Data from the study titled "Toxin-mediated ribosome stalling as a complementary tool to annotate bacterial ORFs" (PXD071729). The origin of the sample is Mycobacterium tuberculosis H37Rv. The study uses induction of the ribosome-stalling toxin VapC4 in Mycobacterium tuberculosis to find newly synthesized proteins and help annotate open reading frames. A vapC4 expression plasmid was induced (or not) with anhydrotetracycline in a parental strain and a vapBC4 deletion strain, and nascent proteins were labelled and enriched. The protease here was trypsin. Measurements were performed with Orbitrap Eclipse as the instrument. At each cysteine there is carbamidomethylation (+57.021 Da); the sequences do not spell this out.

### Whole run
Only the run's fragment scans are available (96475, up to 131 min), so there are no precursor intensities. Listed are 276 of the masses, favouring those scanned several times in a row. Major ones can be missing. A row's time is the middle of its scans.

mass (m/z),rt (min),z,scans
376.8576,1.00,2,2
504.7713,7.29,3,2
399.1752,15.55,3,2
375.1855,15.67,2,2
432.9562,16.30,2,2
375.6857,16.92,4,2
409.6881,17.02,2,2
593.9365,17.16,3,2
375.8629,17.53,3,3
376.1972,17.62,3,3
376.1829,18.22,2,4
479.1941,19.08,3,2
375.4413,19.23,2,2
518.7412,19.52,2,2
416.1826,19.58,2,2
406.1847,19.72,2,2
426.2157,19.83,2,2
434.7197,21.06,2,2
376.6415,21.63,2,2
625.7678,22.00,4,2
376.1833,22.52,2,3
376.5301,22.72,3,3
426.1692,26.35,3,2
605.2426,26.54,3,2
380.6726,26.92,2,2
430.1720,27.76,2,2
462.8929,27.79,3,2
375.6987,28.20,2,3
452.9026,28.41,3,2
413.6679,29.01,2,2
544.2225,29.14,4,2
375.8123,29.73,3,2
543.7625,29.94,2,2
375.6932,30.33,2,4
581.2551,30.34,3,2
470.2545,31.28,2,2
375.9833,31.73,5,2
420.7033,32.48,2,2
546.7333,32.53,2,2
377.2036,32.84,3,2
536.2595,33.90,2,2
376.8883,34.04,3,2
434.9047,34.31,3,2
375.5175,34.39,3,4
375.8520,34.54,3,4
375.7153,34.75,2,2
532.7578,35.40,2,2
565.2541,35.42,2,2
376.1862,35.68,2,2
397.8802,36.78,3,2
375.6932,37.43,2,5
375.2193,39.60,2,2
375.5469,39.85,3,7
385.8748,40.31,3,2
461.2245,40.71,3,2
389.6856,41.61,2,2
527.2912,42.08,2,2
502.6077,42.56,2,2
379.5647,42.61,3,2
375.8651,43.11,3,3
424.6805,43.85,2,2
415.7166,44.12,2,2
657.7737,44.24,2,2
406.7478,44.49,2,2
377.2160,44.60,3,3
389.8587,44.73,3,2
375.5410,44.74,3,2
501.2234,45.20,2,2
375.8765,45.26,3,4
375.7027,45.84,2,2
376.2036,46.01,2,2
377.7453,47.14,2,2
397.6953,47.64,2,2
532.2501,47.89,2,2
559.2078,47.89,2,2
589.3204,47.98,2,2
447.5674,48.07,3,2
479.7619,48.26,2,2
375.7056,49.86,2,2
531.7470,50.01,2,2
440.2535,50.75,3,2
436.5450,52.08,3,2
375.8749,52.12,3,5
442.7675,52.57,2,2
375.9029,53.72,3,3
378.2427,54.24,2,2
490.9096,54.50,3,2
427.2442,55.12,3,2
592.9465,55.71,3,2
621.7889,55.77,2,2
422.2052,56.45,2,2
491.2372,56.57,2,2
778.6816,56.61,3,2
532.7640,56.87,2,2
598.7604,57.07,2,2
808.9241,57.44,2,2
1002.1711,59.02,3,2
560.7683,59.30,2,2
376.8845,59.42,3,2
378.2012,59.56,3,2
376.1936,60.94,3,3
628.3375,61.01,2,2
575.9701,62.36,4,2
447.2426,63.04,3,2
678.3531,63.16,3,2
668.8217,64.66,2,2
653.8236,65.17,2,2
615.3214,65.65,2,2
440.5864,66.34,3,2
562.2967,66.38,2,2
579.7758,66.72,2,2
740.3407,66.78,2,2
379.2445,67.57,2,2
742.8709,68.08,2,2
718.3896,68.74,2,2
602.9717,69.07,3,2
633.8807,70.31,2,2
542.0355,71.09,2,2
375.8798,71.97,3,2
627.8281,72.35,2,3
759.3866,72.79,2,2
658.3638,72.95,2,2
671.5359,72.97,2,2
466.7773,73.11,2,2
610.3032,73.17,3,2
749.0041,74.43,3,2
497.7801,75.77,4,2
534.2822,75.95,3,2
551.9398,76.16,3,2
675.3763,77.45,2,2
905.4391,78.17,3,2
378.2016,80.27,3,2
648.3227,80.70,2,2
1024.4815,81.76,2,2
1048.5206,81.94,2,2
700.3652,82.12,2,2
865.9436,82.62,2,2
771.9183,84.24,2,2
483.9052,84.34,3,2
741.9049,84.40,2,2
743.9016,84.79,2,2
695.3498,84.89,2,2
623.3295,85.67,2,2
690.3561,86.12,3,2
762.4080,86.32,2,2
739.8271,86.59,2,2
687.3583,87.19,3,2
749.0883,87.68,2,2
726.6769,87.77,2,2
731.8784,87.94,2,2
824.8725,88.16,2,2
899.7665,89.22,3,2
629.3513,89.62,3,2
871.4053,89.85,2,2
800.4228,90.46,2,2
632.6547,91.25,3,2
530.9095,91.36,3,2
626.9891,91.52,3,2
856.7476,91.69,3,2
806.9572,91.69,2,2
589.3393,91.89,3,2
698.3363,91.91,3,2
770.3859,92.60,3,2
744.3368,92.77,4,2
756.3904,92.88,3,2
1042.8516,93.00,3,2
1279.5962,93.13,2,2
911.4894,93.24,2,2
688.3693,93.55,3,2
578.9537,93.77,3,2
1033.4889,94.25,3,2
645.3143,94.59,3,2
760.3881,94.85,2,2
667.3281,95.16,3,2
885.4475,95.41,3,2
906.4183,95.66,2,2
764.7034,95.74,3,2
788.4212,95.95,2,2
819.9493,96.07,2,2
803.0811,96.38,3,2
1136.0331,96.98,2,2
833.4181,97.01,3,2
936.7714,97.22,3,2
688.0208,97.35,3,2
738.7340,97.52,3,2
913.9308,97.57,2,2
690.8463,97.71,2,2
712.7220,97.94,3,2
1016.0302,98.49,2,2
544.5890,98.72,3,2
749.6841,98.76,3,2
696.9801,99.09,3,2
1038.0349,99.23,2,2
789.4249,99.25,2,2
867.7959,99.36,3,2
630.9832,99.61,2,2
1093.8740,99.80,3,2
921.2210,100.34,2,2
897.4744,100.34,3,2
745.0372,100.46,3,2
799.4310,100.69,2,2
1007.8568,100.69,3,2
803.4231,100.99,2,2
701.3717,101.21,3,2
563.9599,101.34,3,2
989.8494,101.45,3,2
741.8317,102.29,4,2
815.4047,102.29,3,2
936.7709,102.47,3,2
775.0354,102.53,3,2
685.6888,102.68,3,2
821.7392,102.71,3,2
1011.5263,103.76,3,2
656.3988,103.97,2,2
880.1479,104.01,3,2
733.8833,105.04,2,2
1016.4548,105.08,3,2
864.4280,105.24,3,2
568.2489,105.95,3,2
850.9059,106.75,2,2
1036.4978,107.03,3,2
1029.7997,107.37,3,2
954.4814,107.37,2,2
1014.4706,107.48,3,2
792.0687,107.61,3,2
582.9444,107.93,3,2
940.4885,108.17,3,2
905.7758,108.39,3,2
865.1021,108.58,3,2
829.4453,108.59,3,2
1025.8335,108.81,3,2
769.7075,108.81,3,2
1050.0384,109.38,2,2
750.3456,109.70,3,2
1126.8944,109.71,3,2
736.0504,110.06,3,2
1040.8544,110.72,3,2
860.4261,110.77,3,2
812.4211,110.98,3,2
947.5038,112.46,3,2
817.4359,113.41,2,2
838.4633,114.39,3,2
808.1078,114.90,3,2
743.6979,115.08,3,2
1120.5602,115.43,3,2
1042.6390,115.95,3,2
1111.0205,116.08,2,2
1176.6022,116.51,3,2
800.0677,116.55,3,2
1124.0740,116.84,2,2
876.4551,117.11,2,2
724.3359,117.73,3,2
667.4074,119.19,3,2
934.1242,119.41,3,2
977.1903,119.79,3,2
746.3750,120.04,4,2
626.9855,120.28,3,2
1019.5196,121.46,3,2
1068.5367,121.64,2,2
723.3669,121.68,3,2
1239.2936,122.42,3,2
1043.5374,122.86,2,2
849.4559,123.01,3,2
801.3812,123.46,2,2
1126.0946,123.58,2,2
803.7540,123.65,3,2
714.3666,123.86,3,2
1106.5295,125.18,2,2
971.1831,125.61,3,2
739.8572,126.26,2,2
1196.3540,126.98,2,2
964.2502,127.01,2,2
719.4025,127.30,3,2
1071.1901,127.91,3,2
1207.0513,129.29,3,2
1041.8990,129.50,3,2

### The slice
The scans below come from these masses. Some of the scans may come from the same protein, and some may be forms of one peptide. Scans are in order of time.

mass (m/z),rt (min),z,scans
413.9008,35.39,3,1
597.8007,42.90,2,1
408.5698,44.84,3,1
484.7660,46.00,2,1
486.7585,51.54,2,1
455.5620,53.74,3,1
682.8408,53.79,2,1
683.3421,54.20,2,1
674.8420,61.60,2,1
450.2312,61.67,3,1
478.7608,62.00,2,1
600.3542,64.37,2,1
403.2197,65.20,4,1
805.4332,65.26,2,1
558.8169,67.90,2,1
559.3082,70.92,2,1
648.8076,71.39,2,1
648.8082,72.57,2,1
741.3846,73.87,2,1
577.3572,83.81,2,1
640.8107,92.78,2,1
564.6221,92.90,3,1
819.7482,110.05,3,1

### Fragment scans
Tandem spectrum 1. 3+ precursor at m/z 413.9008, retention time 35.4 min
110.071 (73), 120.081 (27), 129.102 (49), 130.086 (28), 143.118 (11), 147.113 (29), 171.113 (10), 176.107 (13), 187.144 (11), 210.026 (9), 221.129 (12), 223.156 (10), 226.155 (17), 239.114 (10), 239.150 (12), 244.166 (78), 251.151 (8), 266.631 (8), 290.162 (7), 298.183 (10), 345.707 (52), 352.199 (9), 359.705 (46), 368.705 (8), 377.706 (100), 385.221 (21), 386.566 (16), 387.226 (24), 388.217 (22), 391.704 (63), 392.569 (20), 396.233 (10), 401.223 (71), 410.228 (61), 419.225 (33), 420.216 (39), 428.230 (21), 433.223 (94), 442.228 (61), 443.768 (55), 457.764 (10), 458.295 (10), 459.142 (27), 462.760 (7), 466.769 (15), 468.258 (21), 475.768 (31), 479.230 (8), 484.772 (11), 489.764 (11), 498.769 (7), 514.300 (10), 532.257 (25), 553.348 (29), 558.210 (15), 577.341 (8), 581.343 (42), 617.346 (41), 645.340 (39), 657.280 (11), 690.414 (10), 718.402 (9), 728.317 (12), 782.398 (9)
Top candidate: VREM[Oxidation]LHTLPK, probability 0.99
Protein: Probable ribonucleotide transport ATP-binding protein mkl (mkl, P9WQL5)
Labelled peaks:
433.223 b7-18(2+)
244.166 y2
110.071 imm. H
391.704 b6(2+)
442.228 b7(2+)
129.102 y1-18
581.343 b5-64
617.346 a5
645.340 b5
147.113 y1
130.086 y1-17
120.081 b2-17(2+)
532.257 b4
385.221 b3
468.258 b4-64
392.569 prec-64(3+)
226.155 y2-18
239.150 b2-17
489.764 b8-18(2+)
458.295 y4
298.183 y5(2+)
782.398 b6
718.402 b6-64
352.199 internal LHT
266.631 b4(2+)
577.341 y5-18
498.769 b8(2+)

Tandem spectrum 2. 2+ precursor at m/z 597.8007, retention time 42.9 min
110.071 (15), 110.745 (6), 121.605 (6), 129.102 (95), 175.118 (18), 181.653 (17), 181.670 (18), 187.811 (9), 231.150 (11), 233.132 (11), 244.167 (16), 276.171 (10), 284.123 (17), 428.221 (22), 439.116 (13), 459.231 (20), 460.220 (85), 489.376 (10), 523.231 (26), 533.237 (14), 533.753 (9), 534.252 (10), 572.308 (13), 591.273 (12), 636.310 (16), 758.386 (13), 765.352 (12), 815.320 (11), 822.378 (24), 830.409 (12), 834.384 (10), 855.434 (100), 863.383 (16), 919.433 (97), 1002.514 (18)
Top candidate: KFPGEISGGM[Oxidation]R, probability 0.99
Protein: Probable ribonucleotide transport ATP-binding protein mkl (mkl, P9WQL5)
Labelled peaks:
855.434 b9-18
919.433 y9
460.220 y9(2+)
523.231 y5
822.378 y8
428.221 b9-18(2+)
459.231 y5-64
175.118 y1
284.123 internal PGE
636.310 y6
765.352 y7
276.171 b2
534.252 y10(2+) iso1
533.753 y10(2+)

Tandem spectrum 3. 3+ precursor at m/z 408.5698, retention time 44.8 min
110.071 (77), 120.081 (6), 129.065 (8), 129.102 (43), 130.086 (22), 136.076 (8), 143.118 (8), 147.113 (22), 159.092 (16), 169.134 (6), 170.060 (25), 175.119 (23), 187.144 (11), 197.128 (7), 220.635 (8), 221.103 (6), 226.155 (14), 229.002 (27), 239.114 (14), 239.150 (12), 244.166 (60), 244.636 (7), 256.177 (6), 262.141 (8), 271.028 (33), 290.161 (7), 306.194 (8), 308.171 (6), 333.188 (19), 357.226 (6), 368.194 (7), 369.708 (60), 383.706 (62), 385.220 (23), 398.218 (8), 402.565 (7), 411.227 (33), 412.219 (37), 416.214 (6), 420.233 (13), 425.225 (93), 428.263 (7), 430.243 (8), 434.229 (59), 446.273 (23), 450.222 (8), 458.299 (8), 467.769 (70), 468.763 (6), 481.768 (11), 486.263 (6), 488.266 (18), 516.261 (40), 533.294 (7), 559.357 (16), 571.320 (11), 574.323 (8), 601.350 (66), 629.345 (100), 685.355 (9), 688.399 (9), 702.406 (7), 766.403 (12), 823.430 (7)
Against scan 1, this peptide measures about 15.99 Da lighter. Shared peaks include that scan's b3, y1, y2 and y4. Shifted by that mass, divided by the ion's charge: that scan's b4 to 516.261, b5 to 629.345, b6 to 766.403, b6(2+) to 383.706, b7(2+) to 434.229.
Top candidate: VREMLHTLPK, probability 0.99
Protein: Probable ribonucleotide transport ATP-binding protein mkl (mkl, P9WQL5)
Labelled peaks:
629.345 b5
425.225 b7-18(2+)
110.071 imm. H
601.350 a5
383.706 b6(2+)
244.166 y2
434.229 b7(2+)
129.102 y1-18
516.261 b4
385.220 b3
130.086 y1-17
147.113 y1
488.266 a4
226.155 y2-18
239.114 internal HT
766.403 b6
239.150 b2-17
481.768 b8-18(2+)
458.299 y4
368.194 b3-17
402.565 prec-18(3+)
221.103 internal HT-18
256.177 b2
120.081 b2-17(2+)
357.226 a3

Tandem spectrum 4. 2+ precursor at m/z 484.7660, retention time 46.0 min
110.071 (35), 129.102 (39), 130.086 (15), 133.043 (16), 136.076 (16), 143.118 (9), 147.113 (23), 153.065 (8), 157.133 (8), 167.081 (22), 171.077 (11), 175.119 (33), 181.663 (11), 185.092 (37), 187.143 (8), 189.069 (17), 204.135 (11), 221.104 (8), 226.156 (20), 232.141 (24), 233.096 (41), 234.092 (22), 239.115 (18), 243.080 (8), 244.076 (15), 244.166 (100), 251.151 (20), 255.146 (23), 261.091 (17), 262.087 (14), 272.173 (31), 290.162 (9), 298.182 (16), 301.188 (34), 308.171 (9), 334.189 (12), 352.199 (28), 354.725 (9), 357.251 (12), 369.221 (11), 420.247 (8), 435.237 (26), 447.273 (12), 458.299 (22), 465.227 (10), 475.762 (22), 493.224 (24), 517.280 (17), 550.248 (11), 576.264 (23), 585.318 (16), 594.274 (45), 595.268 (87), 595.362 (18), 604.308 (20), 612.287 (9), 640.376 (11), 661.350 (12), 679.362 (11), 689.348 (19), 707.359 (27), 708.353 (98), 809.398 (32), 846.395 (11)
Against scan 3, this peptide measures about 255.17 Da lighter. The peaks in common include that scan's y1, y2 and y4. Shifted by that mass: that scan's b4 to 261.091 (b2 here).
Top candidate: EMLHTLPK, probability 0.99
Protein: Probable ribonucleotide transport ATP-binding protein mkl (mkl, P9WQL5)
Labelled peaks:
244.166 y2
594.274 b5-18
233.096 a2
129.102 y1-18
110.071 imm. H
352.199 internal LHT
707.359 b6-18
493.224 b4-18
147.113 y1
475.762 prec-18(2+)
458.299 y4
226.156 y2-18
595.362 y5
261.091 b2
298.182 y5(2+)
130.086 y1-17
357.251 y3
334.189 internal LHT-18
612.287 b5
354.725 y6(2+)
243.080 b2-18
420.247 y7(2+)
Likely interfering peptide: CTLCYPR, 2+, precursor 485.22. Ions: y1 175.119, b2 262.087, y2 272.173, y3 435.237, y4 595.268, y5 708.353, y6 809.398

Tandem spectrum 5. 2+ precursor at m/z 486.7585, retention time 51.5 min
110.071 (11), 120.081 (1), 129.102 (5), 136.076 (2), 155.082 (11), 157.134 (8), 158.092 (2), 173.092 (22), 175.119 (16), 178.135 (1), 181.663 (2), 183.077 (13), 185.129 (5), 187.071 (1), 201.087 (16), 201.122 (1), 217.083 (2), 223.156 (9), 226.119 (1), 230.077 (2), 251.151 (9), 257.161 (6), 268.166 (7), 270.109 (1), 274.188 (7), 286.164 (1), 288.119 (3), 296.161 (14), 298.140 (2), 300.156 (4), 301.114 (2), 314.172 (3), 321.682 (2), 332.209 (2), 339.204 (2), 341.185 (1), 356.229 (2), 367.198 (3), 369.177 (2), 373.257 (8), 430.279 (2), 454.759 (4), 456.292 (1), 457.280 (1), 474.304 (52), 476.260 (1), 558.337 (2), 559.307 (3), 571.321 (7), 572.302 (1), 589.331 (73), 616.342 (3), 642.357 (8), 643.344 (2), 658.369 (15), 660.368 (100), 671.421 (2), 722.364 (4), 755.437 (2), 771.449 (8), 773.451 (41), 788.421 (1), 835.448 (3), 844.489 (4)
Top candidate: HLVM[Oxidation]FGPR, probability 0.90
Protein: Probable ribonucleotide transport ATP-binding protein mkl (mkl, P9WQL5)
Labelled peaks:
175.119 y1
658.369 y6-64
110.071 imm. H
223.156 a2
251.151 b2
771.449 y7-64
722.364 y6
454.759 prec-64(2+)
835.448 y7
332.209 b3-18
158.092 y1-17
120.081 imm. F
476.260 y4
Likely interfering peptide: EALADTVVR, 2+, precursor 487.27. Ions: b2 201.087, y2 274.188, b3 314.172, y3 373.257, y4 474.304, y5 589.331, y6 660.368, y7 773.451, y8 844.489

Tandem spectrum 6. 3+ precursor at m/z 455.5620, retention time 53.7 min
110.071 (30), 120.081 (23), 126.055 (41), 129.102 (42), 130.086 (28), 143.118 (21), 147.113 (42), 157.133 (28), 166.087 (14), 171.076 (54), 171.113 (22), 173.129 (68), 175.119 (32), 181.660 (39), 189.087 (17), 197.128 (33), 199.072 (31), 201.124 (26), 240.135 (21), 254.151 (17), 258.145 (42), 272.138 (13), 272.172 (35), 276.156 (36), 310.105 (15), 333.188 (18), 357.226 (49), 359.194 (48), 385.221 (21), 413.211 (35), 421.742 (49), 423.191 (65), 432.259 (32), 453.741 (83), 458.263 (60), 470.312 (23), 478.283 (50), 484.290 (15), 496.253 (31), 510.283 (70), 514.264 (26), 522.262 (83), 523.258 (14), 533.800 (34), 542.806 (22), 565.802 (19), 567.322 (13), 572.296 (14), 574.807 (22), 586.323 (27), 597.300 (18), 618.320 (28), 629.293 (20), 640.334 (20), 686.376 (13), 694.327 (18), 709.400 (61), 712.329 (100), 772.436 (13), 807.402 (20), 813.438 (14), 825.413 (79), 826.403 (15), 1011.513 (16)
Top candidate: ESEIRDIVM[Oxidation]EK, probability 0.99
Protein: Probable ribonucleotide transport ATP-binding protein mkl (mkl, P9WQL5)
Labelled peaks:
712.329 b6-18
453.741 y7(2+)
522.262 y4
825.413 b7-18
510.283 y8(2+)
423.191 y3
458.263 y4-64
478.283 y8-64(2+)
421.742 y7-64(2+)
359.194 y3-64
258.145 y2-18
129.102 y1-18
147.113 y1
276.156 y2
413.211 b7-18(2+)
199.072 b2-18
130.086 y1-17
618.320 y10(2+)
586.323 y10-64(2+)
514.264 internal EIRD
574.807 y9(2+)
542.806 y9-64(2+)
385.221 internal IRD
565.802 y9-18(2+)
597.300 b5-18
189.087 a2
484.290 internal RDIV
826.403 b7-17
686.376 y6-64

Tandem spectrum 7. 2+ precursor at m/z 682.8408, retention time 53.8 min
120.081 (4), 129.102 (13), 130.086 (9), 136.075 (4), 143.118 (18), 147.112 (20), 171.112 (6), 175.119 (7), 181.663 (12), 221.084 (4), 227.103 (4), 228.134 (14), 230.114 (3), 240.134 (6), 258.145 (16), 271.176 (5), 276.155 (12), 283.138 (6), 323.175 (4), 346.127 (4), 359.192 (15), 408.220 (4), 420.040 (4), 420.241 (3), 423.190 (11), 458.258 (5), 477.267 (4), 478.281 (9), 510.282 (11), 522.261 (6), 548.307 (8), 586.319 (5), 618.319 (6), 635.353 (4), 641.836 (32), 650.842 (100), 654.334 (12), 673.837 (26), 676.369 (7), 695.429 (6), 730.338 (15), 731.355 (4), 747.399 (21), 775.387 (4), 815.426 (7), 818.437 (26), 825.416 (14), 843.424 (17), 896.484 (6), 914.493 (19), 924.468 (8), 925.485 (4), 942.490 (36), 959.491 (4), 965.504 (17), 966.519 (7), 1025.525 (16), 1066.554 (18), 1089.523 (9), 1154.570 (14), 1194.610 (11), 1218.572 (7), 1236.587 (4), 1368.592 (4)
Same neutral mass as scan 6, at another charge and at about the same time. Recurring here: scan 6's y1, y2, y3, y4, y8(2+) and y10(2+).
Top candidate: ESEIRDIVM[Oxidation]EK, probability 0.99
Protein: Probable ribonucleotide transport ATP-binding protein mkl (mkl, P9WQL5)
Labelled peaks:
650.842 prec-64(2+)
942.490 b8
673.837 prec-18(2+)
147.112 y1
914.493 a8
843.424 b7
258.145 y2-18
1025.525 b9-64
730.338 b6
359.192 y3-64
1154.570 b10-64
825.416 b7-18
129.102 y1-18
276.155 y2
510.282 y8(2+)
423.190 y3
478.281 y8-64(2+)
130.086 y1-17
1089.523 b9
924.468 b8-18
1218.572 b10
815.426 a7
522.261 y4
618.319 y10(2+)
586.319 y10-64(2+)
458.258 y4-64
346.127 b3
635.353 y5

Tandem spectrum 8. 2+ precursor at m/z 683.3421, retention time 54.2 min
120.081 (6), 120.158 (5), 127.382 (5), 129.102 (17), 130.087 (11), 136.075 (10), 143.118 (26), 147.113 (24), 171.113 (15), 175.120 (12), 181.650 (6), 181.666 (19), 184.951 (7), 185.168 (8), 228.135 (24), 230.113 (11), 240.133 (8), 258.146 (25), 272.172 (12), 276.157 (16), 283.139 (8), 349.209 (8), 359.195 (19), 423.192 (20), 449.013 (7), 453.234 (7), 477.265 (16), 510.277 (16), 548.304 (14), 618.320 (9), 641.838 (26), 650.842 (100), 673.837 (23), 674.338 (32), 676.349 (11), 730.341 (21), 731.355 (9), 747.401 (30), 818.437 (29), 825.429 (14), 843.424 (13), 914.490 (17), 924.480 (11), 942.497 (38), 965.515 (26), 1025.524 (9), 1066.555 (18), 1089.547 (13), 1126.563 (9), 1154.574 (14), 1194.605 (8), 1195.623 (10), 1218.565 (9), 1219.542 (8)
Top candidate: ESEIRDIVM[Oxidation]EK at M+1, probability 0.99
Protein: Probable ribonucleotide transport ATP-binding protein mkl (mkl, P9WQL5)
Labelled peaks:
650.842 prec-64(2+)
942.497 b8
674.338 prec-17(2+)
258.146 y2-18
147.113 y1
673.837 prec-18(2+)
730.341 b6
423.192 y3
359.195 y3-64
129.102 y1-18
914.490 a8
510.277 y8(2+)
276.157 y2
1154.574 b10-64
843.424 b7
924.480 b8-18
130.087 y1-17
1025.524 b9-64
1218.565 b10
618.320 y10(2+)

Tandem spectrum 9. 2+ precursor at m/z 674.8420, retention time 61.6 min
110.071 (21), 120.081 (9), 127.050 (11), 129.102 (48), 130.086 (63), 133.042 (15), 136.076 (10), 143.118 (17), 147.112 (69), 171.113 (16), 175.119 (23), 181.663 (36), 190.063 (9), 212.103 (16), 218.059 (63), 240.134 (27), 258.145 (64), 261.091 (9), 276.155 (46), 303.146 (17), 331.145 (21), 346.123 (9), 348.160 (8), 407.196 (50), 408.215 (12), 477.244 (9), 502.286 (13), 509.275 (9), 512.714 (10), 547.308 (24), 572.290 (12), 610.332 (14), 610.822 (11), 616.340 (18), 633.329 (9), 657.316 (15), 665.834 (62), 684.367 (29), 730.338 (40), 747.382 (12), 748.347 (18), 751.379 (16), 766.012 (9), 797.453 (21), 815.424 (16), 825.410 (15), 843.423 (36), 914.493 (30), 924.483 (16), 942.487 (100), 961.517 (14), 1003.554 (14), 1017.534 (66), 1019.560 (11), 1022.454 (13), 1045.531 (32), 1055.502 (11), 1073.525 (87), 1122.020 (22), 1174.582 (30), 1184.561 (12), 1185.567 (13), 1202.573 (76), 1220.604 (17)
Compared with scan 6, the neutral mass is about 15.99 Da lighter. Shared peaks include that scan's y1 and y2. Shifted by that mass, divided by the ion's charge: scan 6's y3 to 407.196, y8(2+) to 502.286, y10(2+) to 610.332.
Top candidate: ESEIRDIVMEK, probability 0.99
Protein: Probable ribonucleotide transport ATP-binding protein mkl (mkl, P9WQL5)
Labelled peaks:
942.487 b8
1073.525 b9
1202.573 b10
147.112 y1
258.145 y2-18
130.086 y1-17
665.834 prec-18(2+)
407.196 y3
129.102 y1-18
276.155 y2
730.338 b6
843.423 b7
1045.531 a9
914.493 a8
1174.582 a10
815.424 a7
924.483 b8-18
825.410 b7-18
610.332 y10(2+)
1003.554 y8
502.286 y8(2+)
1185.567 b10-17
1184.561 b10-18
1055.502 b9-18
346.123 b3
261.091 internal ME
Likely interfering peptide: CGIGYLHTGIEK, 2+, precursor 674.34. Ions: b2 218.059, b3 331.145, y5 547.308, y6 684.367, y7 797.453, y9 1017.534

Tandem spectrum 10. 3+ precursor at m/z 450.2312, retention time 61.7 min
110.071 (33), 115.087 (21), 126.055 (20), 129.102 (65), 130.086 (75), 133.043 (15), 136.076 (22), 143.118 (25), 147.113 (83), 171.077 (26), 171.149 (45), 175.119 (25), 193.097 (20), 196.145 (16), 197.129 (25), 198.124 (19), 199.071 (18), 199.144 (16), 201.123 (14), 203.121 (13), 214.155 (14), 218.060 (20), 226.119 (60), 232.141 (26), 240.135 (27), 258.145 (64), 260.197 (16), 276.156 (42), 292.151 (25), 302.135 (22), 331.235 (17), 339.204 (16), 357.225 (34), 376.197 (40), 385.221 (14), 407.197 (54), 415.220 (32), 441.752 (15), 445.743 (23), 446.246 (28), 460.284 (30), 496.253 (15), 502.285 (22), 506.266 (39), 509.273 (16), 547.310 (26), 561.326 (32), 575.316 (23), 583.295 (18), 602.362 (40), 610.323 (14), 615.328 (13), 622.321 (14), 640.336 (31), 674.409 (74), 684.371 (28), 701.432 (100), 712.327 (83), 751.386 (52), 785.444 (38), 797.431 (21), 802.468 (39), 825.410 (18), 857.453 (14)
Same neutral mass as scan 9, at another charge and at about the same time. The peaks in common include that scan's y1, y2, y3, y8(2+) and y10(2+).
Top candidate: ESEIRDIVMEK, probability 0.99
Protein: Probable ribonucleotide transport ATP-binding protein mkl (mkl, P9WQL5)
Labelled peaks:
147.113 y1
712.327 b6-18
130.086 y1-17
129.102 y1-18
258.145 y2-18
407.197 y3
276.156 y2
506.266 y4
445.743 y7(2+)
502.285 y8(2+)
199.071 b2-18
825.410 b7-18
610.323 y10(2+)
385.221 internal IRD

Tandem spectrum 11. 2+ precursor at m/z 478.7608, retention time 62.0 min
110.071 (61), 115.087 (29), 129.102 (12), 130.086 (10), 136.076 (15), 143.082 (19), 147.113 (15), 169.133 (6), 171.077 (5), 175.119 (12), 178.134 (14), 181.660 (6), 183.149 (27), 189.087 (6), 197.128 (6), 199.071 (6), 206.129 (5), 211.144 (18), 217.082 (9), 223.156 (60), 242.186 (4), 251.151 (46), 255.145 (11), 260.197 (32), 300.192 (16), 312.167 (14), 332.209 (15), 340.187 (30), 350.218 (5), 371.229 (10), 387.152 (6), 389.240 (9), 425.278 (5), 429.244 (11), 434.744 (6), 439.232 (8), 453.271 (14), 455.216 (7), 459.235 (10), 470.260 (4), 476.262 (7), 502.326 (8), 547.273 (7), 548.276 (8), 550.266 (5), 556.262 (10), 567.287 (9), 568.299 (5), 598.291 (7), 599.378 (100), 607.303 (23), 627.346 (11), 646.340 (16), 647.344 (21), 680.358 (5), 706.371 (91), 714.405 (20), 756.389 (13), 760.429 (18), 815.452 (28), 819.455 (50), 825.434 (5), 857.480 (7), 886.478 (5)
Compared with scan 5, the neutral mass is about 16.00 Da lighter. Shared peaks include scan 5's b2, y1 and y4. Shifted by that mass: that scan's y6 to 706.371, y7 to 819.455.
Top candidate: HLVMFGPR, probability 0.99
Protein: Probable ribonucleotide transport ATP-binding protein mkl (mkl, P9WQL5)
Labelled peaks:
706.371 y6
110.071 imm. H
223.156 a2
819.455 y7
251.151 b2
607.303 y5
332.209 b3-18
312.167 y3-17
175.119 y1
255.145 y2-17
459.235 y4-17
476.262 y4
350.218 b3

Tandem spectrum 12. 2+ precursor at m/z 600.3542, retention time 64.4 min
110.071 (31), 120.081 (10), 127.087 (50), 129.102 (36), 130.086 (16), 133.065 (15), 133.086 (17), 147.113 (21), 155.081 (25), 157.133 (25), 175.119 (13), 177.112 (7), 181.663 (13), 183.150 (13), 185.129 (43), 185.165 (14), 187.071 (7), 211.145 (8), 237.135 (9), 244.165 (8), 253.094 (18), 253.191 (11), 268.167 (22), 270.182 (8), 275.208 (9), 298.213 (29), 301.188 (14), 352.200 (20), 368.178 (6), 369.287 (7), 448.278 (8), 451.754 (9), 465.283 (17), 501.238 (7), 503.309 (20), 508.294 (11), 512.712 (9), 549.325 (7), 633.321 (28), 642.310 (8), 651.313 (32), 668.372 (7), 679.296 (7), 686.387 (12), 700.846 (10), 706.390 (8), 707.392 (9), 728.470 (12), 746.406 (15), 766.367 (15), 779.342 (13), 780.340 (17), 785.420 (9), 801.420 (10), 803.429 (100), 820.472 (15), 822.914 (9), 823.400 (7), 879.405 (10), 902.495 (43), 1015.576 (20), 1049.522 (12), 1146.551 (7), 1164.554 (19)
Top candidate: LALVGLGGDEKK, probability 0.99
Protein: Probable ribonucleotide transport ATP-binding protein mkl (mkl, P9WQL5)
Labelled peaks:
803.429 y8
185.129 b2
902.495 y9
129.102 y1-18
298.213 b3
633.321 y6
157.133 a2
147.113 y1
1015.576 y10
130.086 y1-17
746.406 y7
508.294 y10(2+)
785.420 y8-18
275.208 y2
451.754 y9(2+)
270.182 internal LVG
Likely interfering peptide: GPLMVHDTFDHTSTLK, 3+, precursor 600.30. Ions: b2 155.081, b3 268.167, y4 448.278, y5 549.325, y6 686.387, y9 1049.522, y10 1164.554

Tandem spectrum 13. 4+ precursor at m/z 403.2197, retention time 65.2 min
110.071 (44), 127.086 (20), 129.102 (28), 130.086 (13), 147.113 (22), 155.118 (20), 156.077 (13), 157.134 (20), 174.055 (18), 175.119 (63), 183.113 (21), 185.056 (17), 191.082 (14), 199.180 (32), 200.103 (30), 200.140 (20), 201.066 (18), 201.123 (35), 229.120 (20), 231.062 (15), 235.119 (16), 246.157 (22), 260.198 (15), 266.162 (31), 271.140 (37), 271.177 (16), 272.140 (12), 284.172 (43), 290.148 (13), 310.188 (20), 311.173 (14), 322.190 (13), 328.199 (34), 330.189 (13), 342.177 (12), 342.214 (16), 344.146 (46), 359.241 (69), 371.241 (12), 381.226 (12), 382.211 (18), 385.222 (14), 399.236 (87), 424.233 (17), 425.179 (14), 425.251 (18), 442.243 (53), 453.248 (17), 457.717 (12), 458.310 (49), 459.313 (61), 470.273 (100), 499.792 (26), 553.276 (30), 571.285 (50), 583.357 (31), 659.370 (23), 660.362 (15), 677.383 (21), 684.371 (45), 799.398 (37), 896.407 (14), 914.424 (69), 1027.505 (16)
Top candidate: KAQAAILDDLEGTHK, probability 0.99
Protein: Probable ribonucleotide transport ATP-binding protein mkl (mkl, P9WQL5)
Labelled peaks:
470.273 b5
399.236 b4
914.424 y8
442.243 y4
571.285 y5
344.146 internal LDD
684.371 y6
110.071 imm. H
284.172 y2
799.398 y7
271.140 internal AQA
201.123 internal LD-28
328.199 b3
583.357 b6
266.162 y2-18
553.276 y5-18
200.103 internal AQ
129.102 y1-18
147.113 y1
183.113 b2-17
200.140 b2
310.188 b3-18
229.120 internal LD
382.211 b4-17
453.248 b5-17
424.233 y4-18
1027.505 y9
231.062 internal DD
385.222 y3
425.179 internal EGTH
311.173 b3-17
896.407 y8-18
130.086 y1-17
371.241 a4
342.177 internal AQAA
381.226 b4-18
457.717 y8(2+)

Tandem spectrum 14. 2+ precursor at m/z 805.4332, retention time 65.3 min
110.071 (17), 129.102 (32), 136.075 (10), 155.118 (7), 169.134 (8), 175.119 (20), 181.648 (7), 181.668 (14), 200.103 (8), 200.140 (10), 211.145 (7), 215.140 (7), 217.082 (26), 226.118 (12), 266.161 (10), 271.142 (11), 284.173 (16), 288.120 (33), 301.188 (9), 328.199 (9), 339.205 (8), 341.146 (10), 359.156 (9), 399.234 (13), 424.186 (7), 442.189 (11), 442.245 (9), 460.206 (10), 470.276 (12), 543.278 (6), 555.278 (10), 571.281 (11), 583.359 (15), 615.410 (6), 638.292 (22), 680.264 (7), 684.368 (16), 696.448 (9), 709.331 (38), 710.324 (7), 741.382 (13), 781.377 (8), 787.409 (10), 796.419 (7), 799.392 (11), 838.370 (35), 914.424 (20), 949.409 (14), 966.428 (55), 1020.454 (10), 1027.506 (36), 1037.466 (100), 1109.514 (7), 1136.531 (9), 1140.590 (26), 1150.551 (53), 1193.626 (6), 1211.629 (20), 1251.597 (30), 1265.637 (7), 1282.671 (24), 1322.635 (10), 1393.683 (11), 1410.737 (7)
Same neutral mass as scan 13, at another charge and at about the same time. Recurring here: that scan's b6, y2, y4, y5, y6, y7, y8 and y9.
Top candidate: KAQAAILDDLEGTHK, probability 0.99
Protein: Probable ribonucleotide transport ATP-binding protein mkl (mkl, P9WQL5)
Labelled peaks:
1027.506 y9
288.120 internal EGT
129.102 y1-18
1140.590 y10
1282.671 y12
1211.629 y11
914.424 y8
110.071 imm. H
684.368 y6
284.173 y2
583.359 b6
741.382 y14(2+)
399.234 b4
470.276 b5
799.392 y7
571.281 y5
1393.683 y13-17
271.142 internal AQA
200.140 b2
266.161 y2-18
442.245 y4
328.199 b3
696.448 b7
781.377 y7-18
1410.737 y13
796.419 prec-18(2+)
1265.637 y12-17
1193.626 y11-18

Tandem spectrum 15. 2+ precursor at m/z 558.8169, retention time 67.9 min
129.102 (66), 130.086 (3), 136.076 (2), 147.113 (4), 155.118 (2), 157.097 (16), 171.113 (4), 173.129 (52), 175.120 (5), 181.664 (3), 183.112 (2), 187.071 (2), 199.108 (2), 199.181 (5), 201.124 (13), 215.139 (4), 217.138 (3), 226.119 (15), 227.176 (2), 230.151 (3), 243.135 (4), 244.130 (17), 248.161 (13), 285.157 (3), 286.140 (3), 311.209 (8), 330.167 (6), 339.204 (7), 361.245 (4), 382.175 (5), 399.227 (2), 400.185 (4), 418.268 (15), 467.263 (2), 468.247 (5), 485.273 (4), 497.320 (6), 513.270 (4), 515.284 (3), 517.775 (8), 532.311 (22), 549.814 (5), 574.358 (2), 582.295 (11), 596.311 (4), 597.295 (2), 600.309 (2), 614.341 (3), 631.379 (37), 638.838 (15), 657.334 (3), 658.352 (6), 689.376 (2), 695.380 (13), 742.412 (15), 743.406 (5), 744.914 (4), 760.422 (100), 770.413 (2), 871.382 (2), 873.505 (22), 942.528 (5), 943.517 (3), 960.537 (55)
Top candidate: GVSIEVNGLTK, probability 0.99
Protein: Probable ribonucleotide transport ATP-binding protein mkl (mkl, P9WQL5)
Labelled peaks:
760.422 y7
129.102 a2
960.537 y9
173.129 internal SI-28
631.379 y6
532.311 y5
873.505 y8
244.130 b3
157.097 b2
742.412 y7-18
226.119 b3-18
418.268 y4
201.124 internal SI
248.161 y2
339.204 b4-18
330.167 internal SIE
549.814 prec-18(2+)
468.247 b5-18
942.528 y9-18
361.245 y3
147.113 y1
243.135 internal IE
215.139 internal LT
400.185 internal EVNG
171.113 internal GL
515.284 y5-17
285.157 internal NGL
130.086 y1-17
230.151 y2-18
943.517 y9-17
183.112 internal SI-18

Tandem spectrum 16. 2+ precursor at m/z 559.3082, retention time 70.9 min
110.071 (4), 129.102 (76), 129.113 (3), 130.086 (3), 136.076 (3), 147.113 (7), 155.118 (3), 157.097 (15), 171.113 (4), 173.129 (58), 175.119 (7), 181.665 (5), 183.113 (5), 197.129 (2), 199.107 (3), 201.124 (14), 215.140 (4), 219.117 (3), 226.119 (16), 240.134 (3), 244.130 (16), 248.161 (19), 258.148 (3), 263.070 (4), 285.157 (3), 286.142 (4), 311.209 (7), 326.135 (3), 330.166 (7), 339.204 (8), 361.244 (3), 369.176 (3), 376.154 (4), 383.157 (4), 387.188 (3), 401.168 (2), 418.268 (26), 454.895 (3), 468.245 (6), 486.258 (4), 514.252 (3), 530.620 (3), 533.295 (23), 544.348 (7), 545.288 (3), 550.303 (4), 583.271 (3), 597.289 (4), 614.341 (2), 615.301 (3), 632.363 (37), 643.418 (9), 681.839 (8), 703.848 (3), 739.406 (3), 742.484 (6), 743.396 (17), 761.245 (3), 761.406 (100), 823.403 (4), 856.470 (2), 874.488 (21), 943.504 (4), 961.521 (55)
Relative to scan 15, the neutral mass is about 0.98 Da heavier. Shared peaks include that scan's b2, b3, y1, y2, y3 and y4. Shifted by that mass: scan 15's y5 to 533.295, y6 to 632.363, y7 to 761.406, y8 to 874.488, y9 to 961.521.
Top candidate: GVSIEVN[Deamidated]GLTK, probability 0.99
Protein: Probable ribonucleotide transport ATP-binding protein mkl (mkl, P9WQL5)
Labelled peaks:
761.406 y7
129.102 a2
173.129 internal SI-28
961.521 y9
632.363 y6
418.268 y4
533.295 y5
874.488 y8
248.161 y2
743.396 y7-18
226.119 b3-18
244.130 b3
157.097 b2
201.124 internal SI
339.204 b4-18
147.113 y1
330.166 internal SIE
468.245 b5-18
183.113 internal SI-18
943.504 y9-18
550.303 prec-18(2+)
286.142 internal N[Deamidated]GL
171.113 internal GL
486.258 b5
215.140 internal LT
387.188 internal N[Deamidated]GLT
361.244 y3
258.148 y5-18(2+)
130.086 y1-17
197.129 internal LT-18
401.168 internal EVN[Deamidated]G
856.470 y8-18

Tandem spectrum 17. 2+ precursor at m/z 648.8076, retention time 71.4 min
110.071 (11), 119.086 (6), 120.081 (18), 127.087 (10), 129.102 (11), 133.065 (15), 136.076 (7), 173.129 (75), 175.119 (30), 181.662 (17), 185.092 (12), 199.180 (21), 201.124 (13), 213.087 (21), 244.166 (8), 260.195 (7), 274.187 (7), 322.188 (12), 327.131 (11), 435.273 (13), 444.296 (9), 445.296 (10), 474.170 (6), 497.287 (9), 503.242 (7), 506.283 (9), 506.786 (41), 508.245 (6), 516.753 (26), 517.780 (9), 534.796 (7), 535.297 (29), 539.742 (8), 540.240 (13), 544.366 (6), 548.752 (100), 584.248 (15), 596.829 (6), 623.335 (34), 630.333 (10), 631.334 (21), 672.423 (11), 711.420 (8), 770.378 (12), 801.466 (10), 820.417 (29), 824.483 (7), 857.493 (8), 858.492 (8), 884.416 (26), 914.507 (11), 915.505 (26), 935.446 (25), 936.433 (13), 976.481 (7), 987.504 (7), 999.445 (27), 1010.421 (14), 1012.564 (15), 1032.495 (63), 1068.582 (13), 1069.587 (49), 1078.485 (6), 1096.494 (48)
Top candidate: TVPDNM[Oxidation]GMLFR, probability 0.98
Protein: Probable ribonucleotide transport ATP-binding protein mkl (mkl, P9WQL5)
Labelled peaks:
548.752 y9(2+)
173.129 a2
1032.495 y9-64
1096.494 y9
623.335 y5
175.119 y1
820.417 y7-64
999.445 y8
516.753 y9-64(2+)
884.416 y7
935.446 y8-64
120.081 imm. F
540.240 y9-17(2+)
435.273 y3
201.124 b2
322.188 y2
770.378 y6
327.131 internal PDN
539.742 y9-18(2+)
1078.485 y9-18
474.170 internal PDNM[Oxidation]
Likely interfering peptide: LIGPGGEQVGIVR, 2+, precursor 647.88. Ions: y2 274.187, y4 444.296, y8 857.493, y9 914.507, y11 1068.582

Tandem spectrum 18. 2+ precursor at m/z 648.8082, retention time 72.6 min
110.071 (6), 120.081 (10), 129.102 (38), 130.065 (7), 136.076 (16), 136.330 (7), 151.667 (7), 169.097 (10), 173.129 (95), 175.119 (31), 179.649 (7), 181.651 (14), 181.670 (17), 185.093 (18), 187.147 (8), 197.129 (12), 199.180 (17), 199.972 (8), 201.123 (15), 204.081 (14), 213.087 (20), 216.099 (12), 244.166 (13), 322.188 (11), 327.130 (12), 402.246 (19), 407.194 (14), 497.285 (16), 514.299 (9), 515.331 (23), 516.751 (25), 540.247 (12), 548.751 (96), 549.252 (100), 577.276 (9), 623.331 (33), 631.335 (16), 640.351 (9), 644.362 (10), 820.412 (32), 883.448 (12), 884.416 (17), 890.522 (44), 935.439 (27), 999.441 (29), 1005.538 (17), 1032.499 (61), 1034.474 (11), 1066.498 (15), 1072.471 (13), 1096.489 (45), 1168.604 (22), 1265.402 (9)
The same precursor as scan 17. The peaks in common include scan 17's b2, y1, y2, y5, y7, y8, y9 and y9(2+).
Top candidate: TVPDNM[Oxidation]GMLFR, probability 0.98
Protein: Probable ribonucleotide transport ATP-binding protein mkl (mkl, P9WQL5)
Labelled peaks:
549.252 y9(2+) iso1
548.751 y9(2+)
173.129 a2
1032.499 y9-64
1096.489 y9
623.331 y5
820.412 y7-64
175.119 y1
999.441 y8
935.439 y8-64
516.751 y9-64(2+)
884.416 y7
201.123 b2
327.130 internal PDN
322.188 y2
120.081 imm. F

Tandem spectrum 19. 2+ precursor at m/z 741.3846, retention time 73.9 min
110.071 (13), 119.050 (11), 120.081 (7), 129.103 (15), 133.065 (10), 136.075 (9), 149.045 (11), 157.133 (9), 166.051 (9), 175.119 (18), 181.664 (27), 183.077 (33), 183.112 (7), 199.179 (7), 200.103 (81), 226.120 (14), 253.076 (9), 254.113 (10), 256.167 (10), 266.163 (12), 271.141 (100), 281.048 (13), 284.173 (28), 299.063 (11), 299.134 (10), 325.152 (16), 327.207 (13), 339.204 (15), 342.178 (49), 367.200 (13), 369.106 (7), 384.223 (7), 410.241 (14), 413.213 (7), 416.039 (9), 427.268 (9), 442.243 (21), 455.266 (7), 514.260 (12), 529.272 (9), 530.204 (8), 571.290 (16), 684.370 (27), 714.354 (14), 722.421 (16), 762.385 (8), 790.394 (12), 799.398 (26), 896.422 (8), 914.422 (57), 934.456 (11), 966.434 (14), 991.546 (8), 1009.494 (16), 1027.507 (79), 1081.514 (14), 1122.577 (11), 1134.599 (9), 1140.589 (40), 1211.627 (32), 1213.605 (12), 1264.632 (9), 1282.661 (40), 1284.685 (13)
Against scan 13, this peptide measures about 128.10 Da lighter. The peaks in common include that scan's y2, y4, y5, y6, y7, y8 and y9. Shifted by that mass: scan 13's b3 to 200.103 (b2 here), b4 to 271.141 (b3 here), b5 to 342.178 (b4 here), b6 to 455.266 (b5 here).
Top candidate: AQAAILDDLEGTHK, probability 0.99
Protein: Probable ribonucleotide transport ATP-binding protein mkl (mkl, P9WQL5)
Labelled peaks:
271.141 b3
200.103 b2
1027.507 y9
914.422 y8
342.178 b4
1140.589 y10
1282.661 y12
183.077 b2-17
1211.627 y11
284.173 y2
684.370 y6
799.398 y7
442.243 y4
571.290 y5
1009.494 y9-18
325.152 b4-17
129.103 y1-18
110.071 imm. H
514.260 y9(2+)
266.163 y2-18
1122.577 y10-18
254.113 b3-17
256.167 internal AAI
427.268 a5
896.422 y8-18
455.266 b5
384.223 internal QAAI

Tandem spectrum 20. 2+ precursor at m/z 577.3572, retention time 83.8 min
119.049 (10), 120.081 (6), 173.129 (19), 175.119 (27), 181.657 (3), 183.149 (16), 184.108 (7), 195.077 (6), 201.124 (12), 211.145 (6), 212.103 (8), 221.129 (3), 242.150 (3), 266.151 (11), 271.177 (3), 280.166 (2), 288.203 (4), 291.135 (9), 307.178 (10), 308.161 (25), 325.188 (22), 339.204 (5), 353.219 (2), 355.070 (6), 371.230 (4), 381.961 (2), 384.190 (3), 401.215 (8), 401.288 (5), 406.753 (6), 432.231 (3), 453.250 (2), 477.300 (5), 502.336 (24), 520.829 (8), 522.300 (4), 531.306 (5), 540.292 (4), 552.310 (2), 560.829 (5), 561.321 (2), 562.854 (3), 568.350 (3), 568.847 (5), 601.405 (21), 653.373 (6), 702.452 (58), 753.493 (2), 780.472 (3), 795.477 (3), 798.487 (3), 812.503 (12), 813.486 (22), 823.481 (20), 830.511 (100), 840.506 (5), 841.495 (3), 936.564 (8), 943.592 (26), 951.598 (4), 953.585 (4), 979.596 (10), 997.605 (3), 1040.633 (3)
Top candidate: SLIGLLRPER, probability 0.99
Protein: Probable ribonucleotide transport ATP-binding protein mkl (mkl, P9WQL5)
Labelled peaks:
175.119 y1
823.481 y7-17
173.129 a2
201.124 b2
979.596 b9
936.564 y8-17
401.215 y3
653.373 y5-17
568.847 prec-17(2+)
477.300 y8(2+)
840.506 y7
953.585 y8
951.598 a9
371.230 b4
540.292 y4-17
568.350 prec-18(2+)
384.190 y3-17
753.493 b7
353.219 b4-18
Likely interfering peptide: NPIQTVTLLR, 2+, precursor 577.85. Ions: b2 212.103, y2 288.203, b3 325.188, y3 401.288, y4 502.336, y5 601.405, y6 702.452, y7 830.511, y8 943.592

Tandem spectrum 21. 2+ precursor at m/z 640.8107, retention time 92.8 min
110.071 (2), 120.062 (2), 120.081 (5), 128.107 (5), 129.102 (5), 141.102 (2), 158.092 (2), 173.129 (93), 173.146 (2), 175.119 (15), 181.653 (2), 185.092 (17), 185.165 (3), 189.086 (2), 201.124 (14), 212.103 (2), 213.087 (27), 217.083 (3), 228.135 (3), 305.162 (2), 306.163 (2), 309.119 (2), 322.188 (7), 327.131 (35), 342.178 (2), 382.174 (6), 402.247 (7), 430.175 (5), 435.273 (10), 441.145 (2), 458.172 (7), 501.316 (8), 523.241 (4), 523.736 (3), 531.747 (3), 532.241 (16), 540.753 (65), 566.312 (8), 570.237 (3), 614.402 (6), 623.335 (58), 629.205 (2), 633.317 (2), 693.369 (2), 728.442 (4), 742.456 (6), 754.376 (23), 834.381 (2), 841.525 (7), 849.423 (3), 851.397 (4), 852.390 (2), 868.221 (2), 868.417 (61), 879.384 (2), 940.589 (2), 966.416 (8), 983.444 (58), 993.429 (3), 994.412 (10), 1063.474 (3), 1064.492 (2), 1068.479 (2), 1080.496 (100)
Against scan 17, this peptide measures about 15.99 Da lighter. Shared peaks include scan 17's b2, y1, y2, y3 and y5. Moved by the same mass, divided by the ion's charge: scan 17's y6 to 754.376, y7 to 868.417, y8 to 983.444, y9 to 1080.496, y9(2+) to 540.753.
Top candidate: TVPDNMGMLFR, probability 0.99
Protein: Probable ribonucleotide transport ATP-binding protein mkl (mkl, P9WQL5)
Labelled peaks:
1080.496 y9
173.129 a2
540.753 y9(2+)
868.417 y7
983.444 y8
623.335 y5
327.131 internal PDN
213.087 internal PD
754.376 y6
185.092 internal PD-28
532.241 y9-17(2+)
175.119 y1
201.124 b2
435.273 y3
566.312 y4
966.416 y8-17
322.188 y2
458.172 internal PDNM
120.081 imm. F
851.397 y7-17
1063.474 y9-17
531.747 y9-18(2+)
305.162 y2-17
158.092 y1-17

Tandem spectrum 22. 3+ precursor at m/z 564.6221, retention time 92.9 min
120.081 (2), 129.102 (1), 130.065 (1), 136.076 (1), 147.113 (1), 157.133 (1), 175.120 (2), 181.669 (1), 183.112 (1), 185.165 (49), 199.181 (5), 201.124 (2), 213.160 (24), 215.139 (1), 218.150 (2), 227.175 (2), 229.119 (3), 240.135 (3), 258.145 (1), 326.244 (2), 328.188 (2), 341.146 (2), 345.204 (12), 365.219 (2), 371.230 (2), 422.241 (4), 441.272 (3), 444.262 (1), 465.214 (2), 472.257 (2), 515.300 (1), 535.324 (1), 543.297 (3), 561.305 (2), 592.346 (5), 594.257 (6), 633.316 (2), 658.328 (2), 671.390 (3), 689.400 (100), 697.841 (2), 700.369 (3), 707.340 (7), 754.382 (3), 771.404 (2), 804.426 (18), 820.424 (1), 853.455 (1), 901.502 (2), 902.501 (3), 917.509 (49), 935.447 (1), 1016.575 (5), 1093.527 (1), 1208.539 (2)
Top candidate: GSIIIDGTDIIECSAK, probability 0.90
Protein: Probable ribonucleotide transport ATP-binding protein mkl (mkl, P9WQL5)
Labelled peaks:
707.340 y6
594.257 y5
240.135 b3-18
201.124 y2-17
465.214 y4
371.230 b4
218.150 y2
1208.539 y11
147.113 y1
820.424 y7
935.447 y8
129.102 y1-18
258.145 b3
1093.527 y10
Likely interfering peptide: LVLDPGLGFAK, 2+, precursor 565.34. Ions: b2 213.160, b3 326.244, y3 365.219, y4 422.241, b4 441.272, y5 535.324, y6 592.346, y7 689.400, y8 804.426, y9 917.509, y10 1016.575

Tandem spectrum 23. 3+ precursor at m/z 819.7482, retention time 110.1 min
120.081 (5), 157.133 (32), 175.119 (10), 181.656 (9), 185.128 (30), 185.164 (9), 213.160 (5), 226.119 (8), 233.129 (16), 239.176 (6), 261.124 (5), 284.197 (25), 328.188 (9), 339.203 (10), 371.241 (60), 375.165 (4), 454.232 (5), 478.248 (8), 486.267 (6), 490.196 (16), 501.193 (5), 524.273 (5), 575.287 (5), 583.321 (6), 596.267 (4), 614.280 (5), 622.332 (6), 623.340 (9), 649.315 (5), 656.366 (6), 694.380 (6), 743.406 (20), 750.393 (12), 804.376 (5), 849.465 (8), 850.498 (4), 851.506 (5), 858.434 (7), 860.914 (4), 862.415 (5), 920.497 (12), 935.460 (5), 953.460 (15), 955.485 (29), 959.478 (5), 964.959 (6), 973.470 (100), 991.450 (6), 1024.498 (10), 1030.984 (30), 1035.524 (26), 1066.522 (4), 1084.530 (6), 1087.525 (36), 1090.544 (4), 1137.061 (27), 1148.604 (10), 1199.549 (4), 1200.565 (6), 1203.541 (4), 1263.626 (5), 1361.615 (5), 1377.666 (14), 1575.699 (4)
Top candidate: ALVLDPQIILCDEPDSGLDPVR with a sodium ion in place of a proton (+21.982 Da); the site is not settled, probability 0.90
Protein: Probable ribonucleotide transport ATP-binding protein mkl (mkl, P9WQL5)
Labelled peaks:
973.470 y17(2+)
371.241 y3
1087.525 y19(2+)
157.133 a2
185.128 b2
1030.984 y18(2+)
955.485 y9
1137.061 y20(2+)
284.197 b3
743.406 y7
175.119 y1
339.203 internal PQI
185.164 internal LV-28
328.188 internal VLD
226.119 internal PQ
478.248 y9(2+)
858.434 y8
1084.530 y10
964.959 y17-17(2+)
486.267 y4
804.376 y14(2+)
454.232 internal LDPQ
213.160 internal LV
1066.522 y10-18
850.498 b8
860.914 y15(2+)

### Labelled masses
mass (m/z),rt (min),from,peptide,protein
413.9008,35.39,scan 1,VREM[Oxidation]LHTLPK,mkl
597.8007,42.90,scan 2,KFPGEISGGM[Oxidation]R,mkl
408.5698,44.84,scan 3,VREMLHTLPK,mkl
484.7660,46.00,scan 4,EMLHTLPK,mkl
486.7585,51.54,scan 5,HLVM[Oxidation]FGPR,mkl
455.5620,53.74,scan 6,ESEIRDIVM[Oxidation]EK,mkl
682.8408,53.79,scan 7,ESEIRDIVM[Oxidation]EK,mkl
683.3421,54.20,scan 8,ESEIRDIVM[Oxidation]EK at M+1,mkl
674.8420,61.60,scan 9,ESEIRDIVMEK,mkl
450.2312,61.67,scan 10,ESEIRDIVMEK,mkl
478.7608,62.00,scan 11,HLVMFGPR,mkl
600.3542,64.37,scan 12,LALVGLGGDEKK,mkl
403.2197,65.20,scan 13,KAQAAILDDLEGTHK,mkl
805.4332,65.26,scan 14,KAQAAILDDLEGTHK,mkl
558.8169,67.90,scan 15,GVSIEVNGLTK,mkl
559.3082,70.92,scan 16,GVSIEVN[Deamidated]GLTK,mkl
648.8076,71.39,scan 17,TVPDNM[Oxidation]GMLFR,mkl
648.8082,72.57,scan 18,TVPDNM[Oxidation]GMLFR,mkl
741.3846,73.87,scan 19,AQAAILDDLEGTHK,mkl
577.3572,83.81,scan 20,SLIGLLRPER,mkl
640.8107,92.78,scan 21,TVPDNMGMLFR,mkl
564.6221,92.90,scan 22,GSIIIDGTDIIECSAK,mkl
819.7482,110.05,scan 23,ALVLDPQIILCDEPDSGLDPVR with a sodium ion in place of a proton (+21.982 Da) (unlocalised),mkl

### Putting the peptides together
- Scans 1, 2, 3, 4, 5, 6, 7, 8, 9, 10, 11, 12, 13, 14, 15, 16, 17, 18, 19, 20, 21, 22 and 23: 13 peptides of Probable ribonucleotide transport ATP-binding protein mkl (mkl, P9WQL5). These scans cover residues 25-35, 72-97, 137-169, 177-198, 229-239, 241-248 and 327-351 of its 359 residues.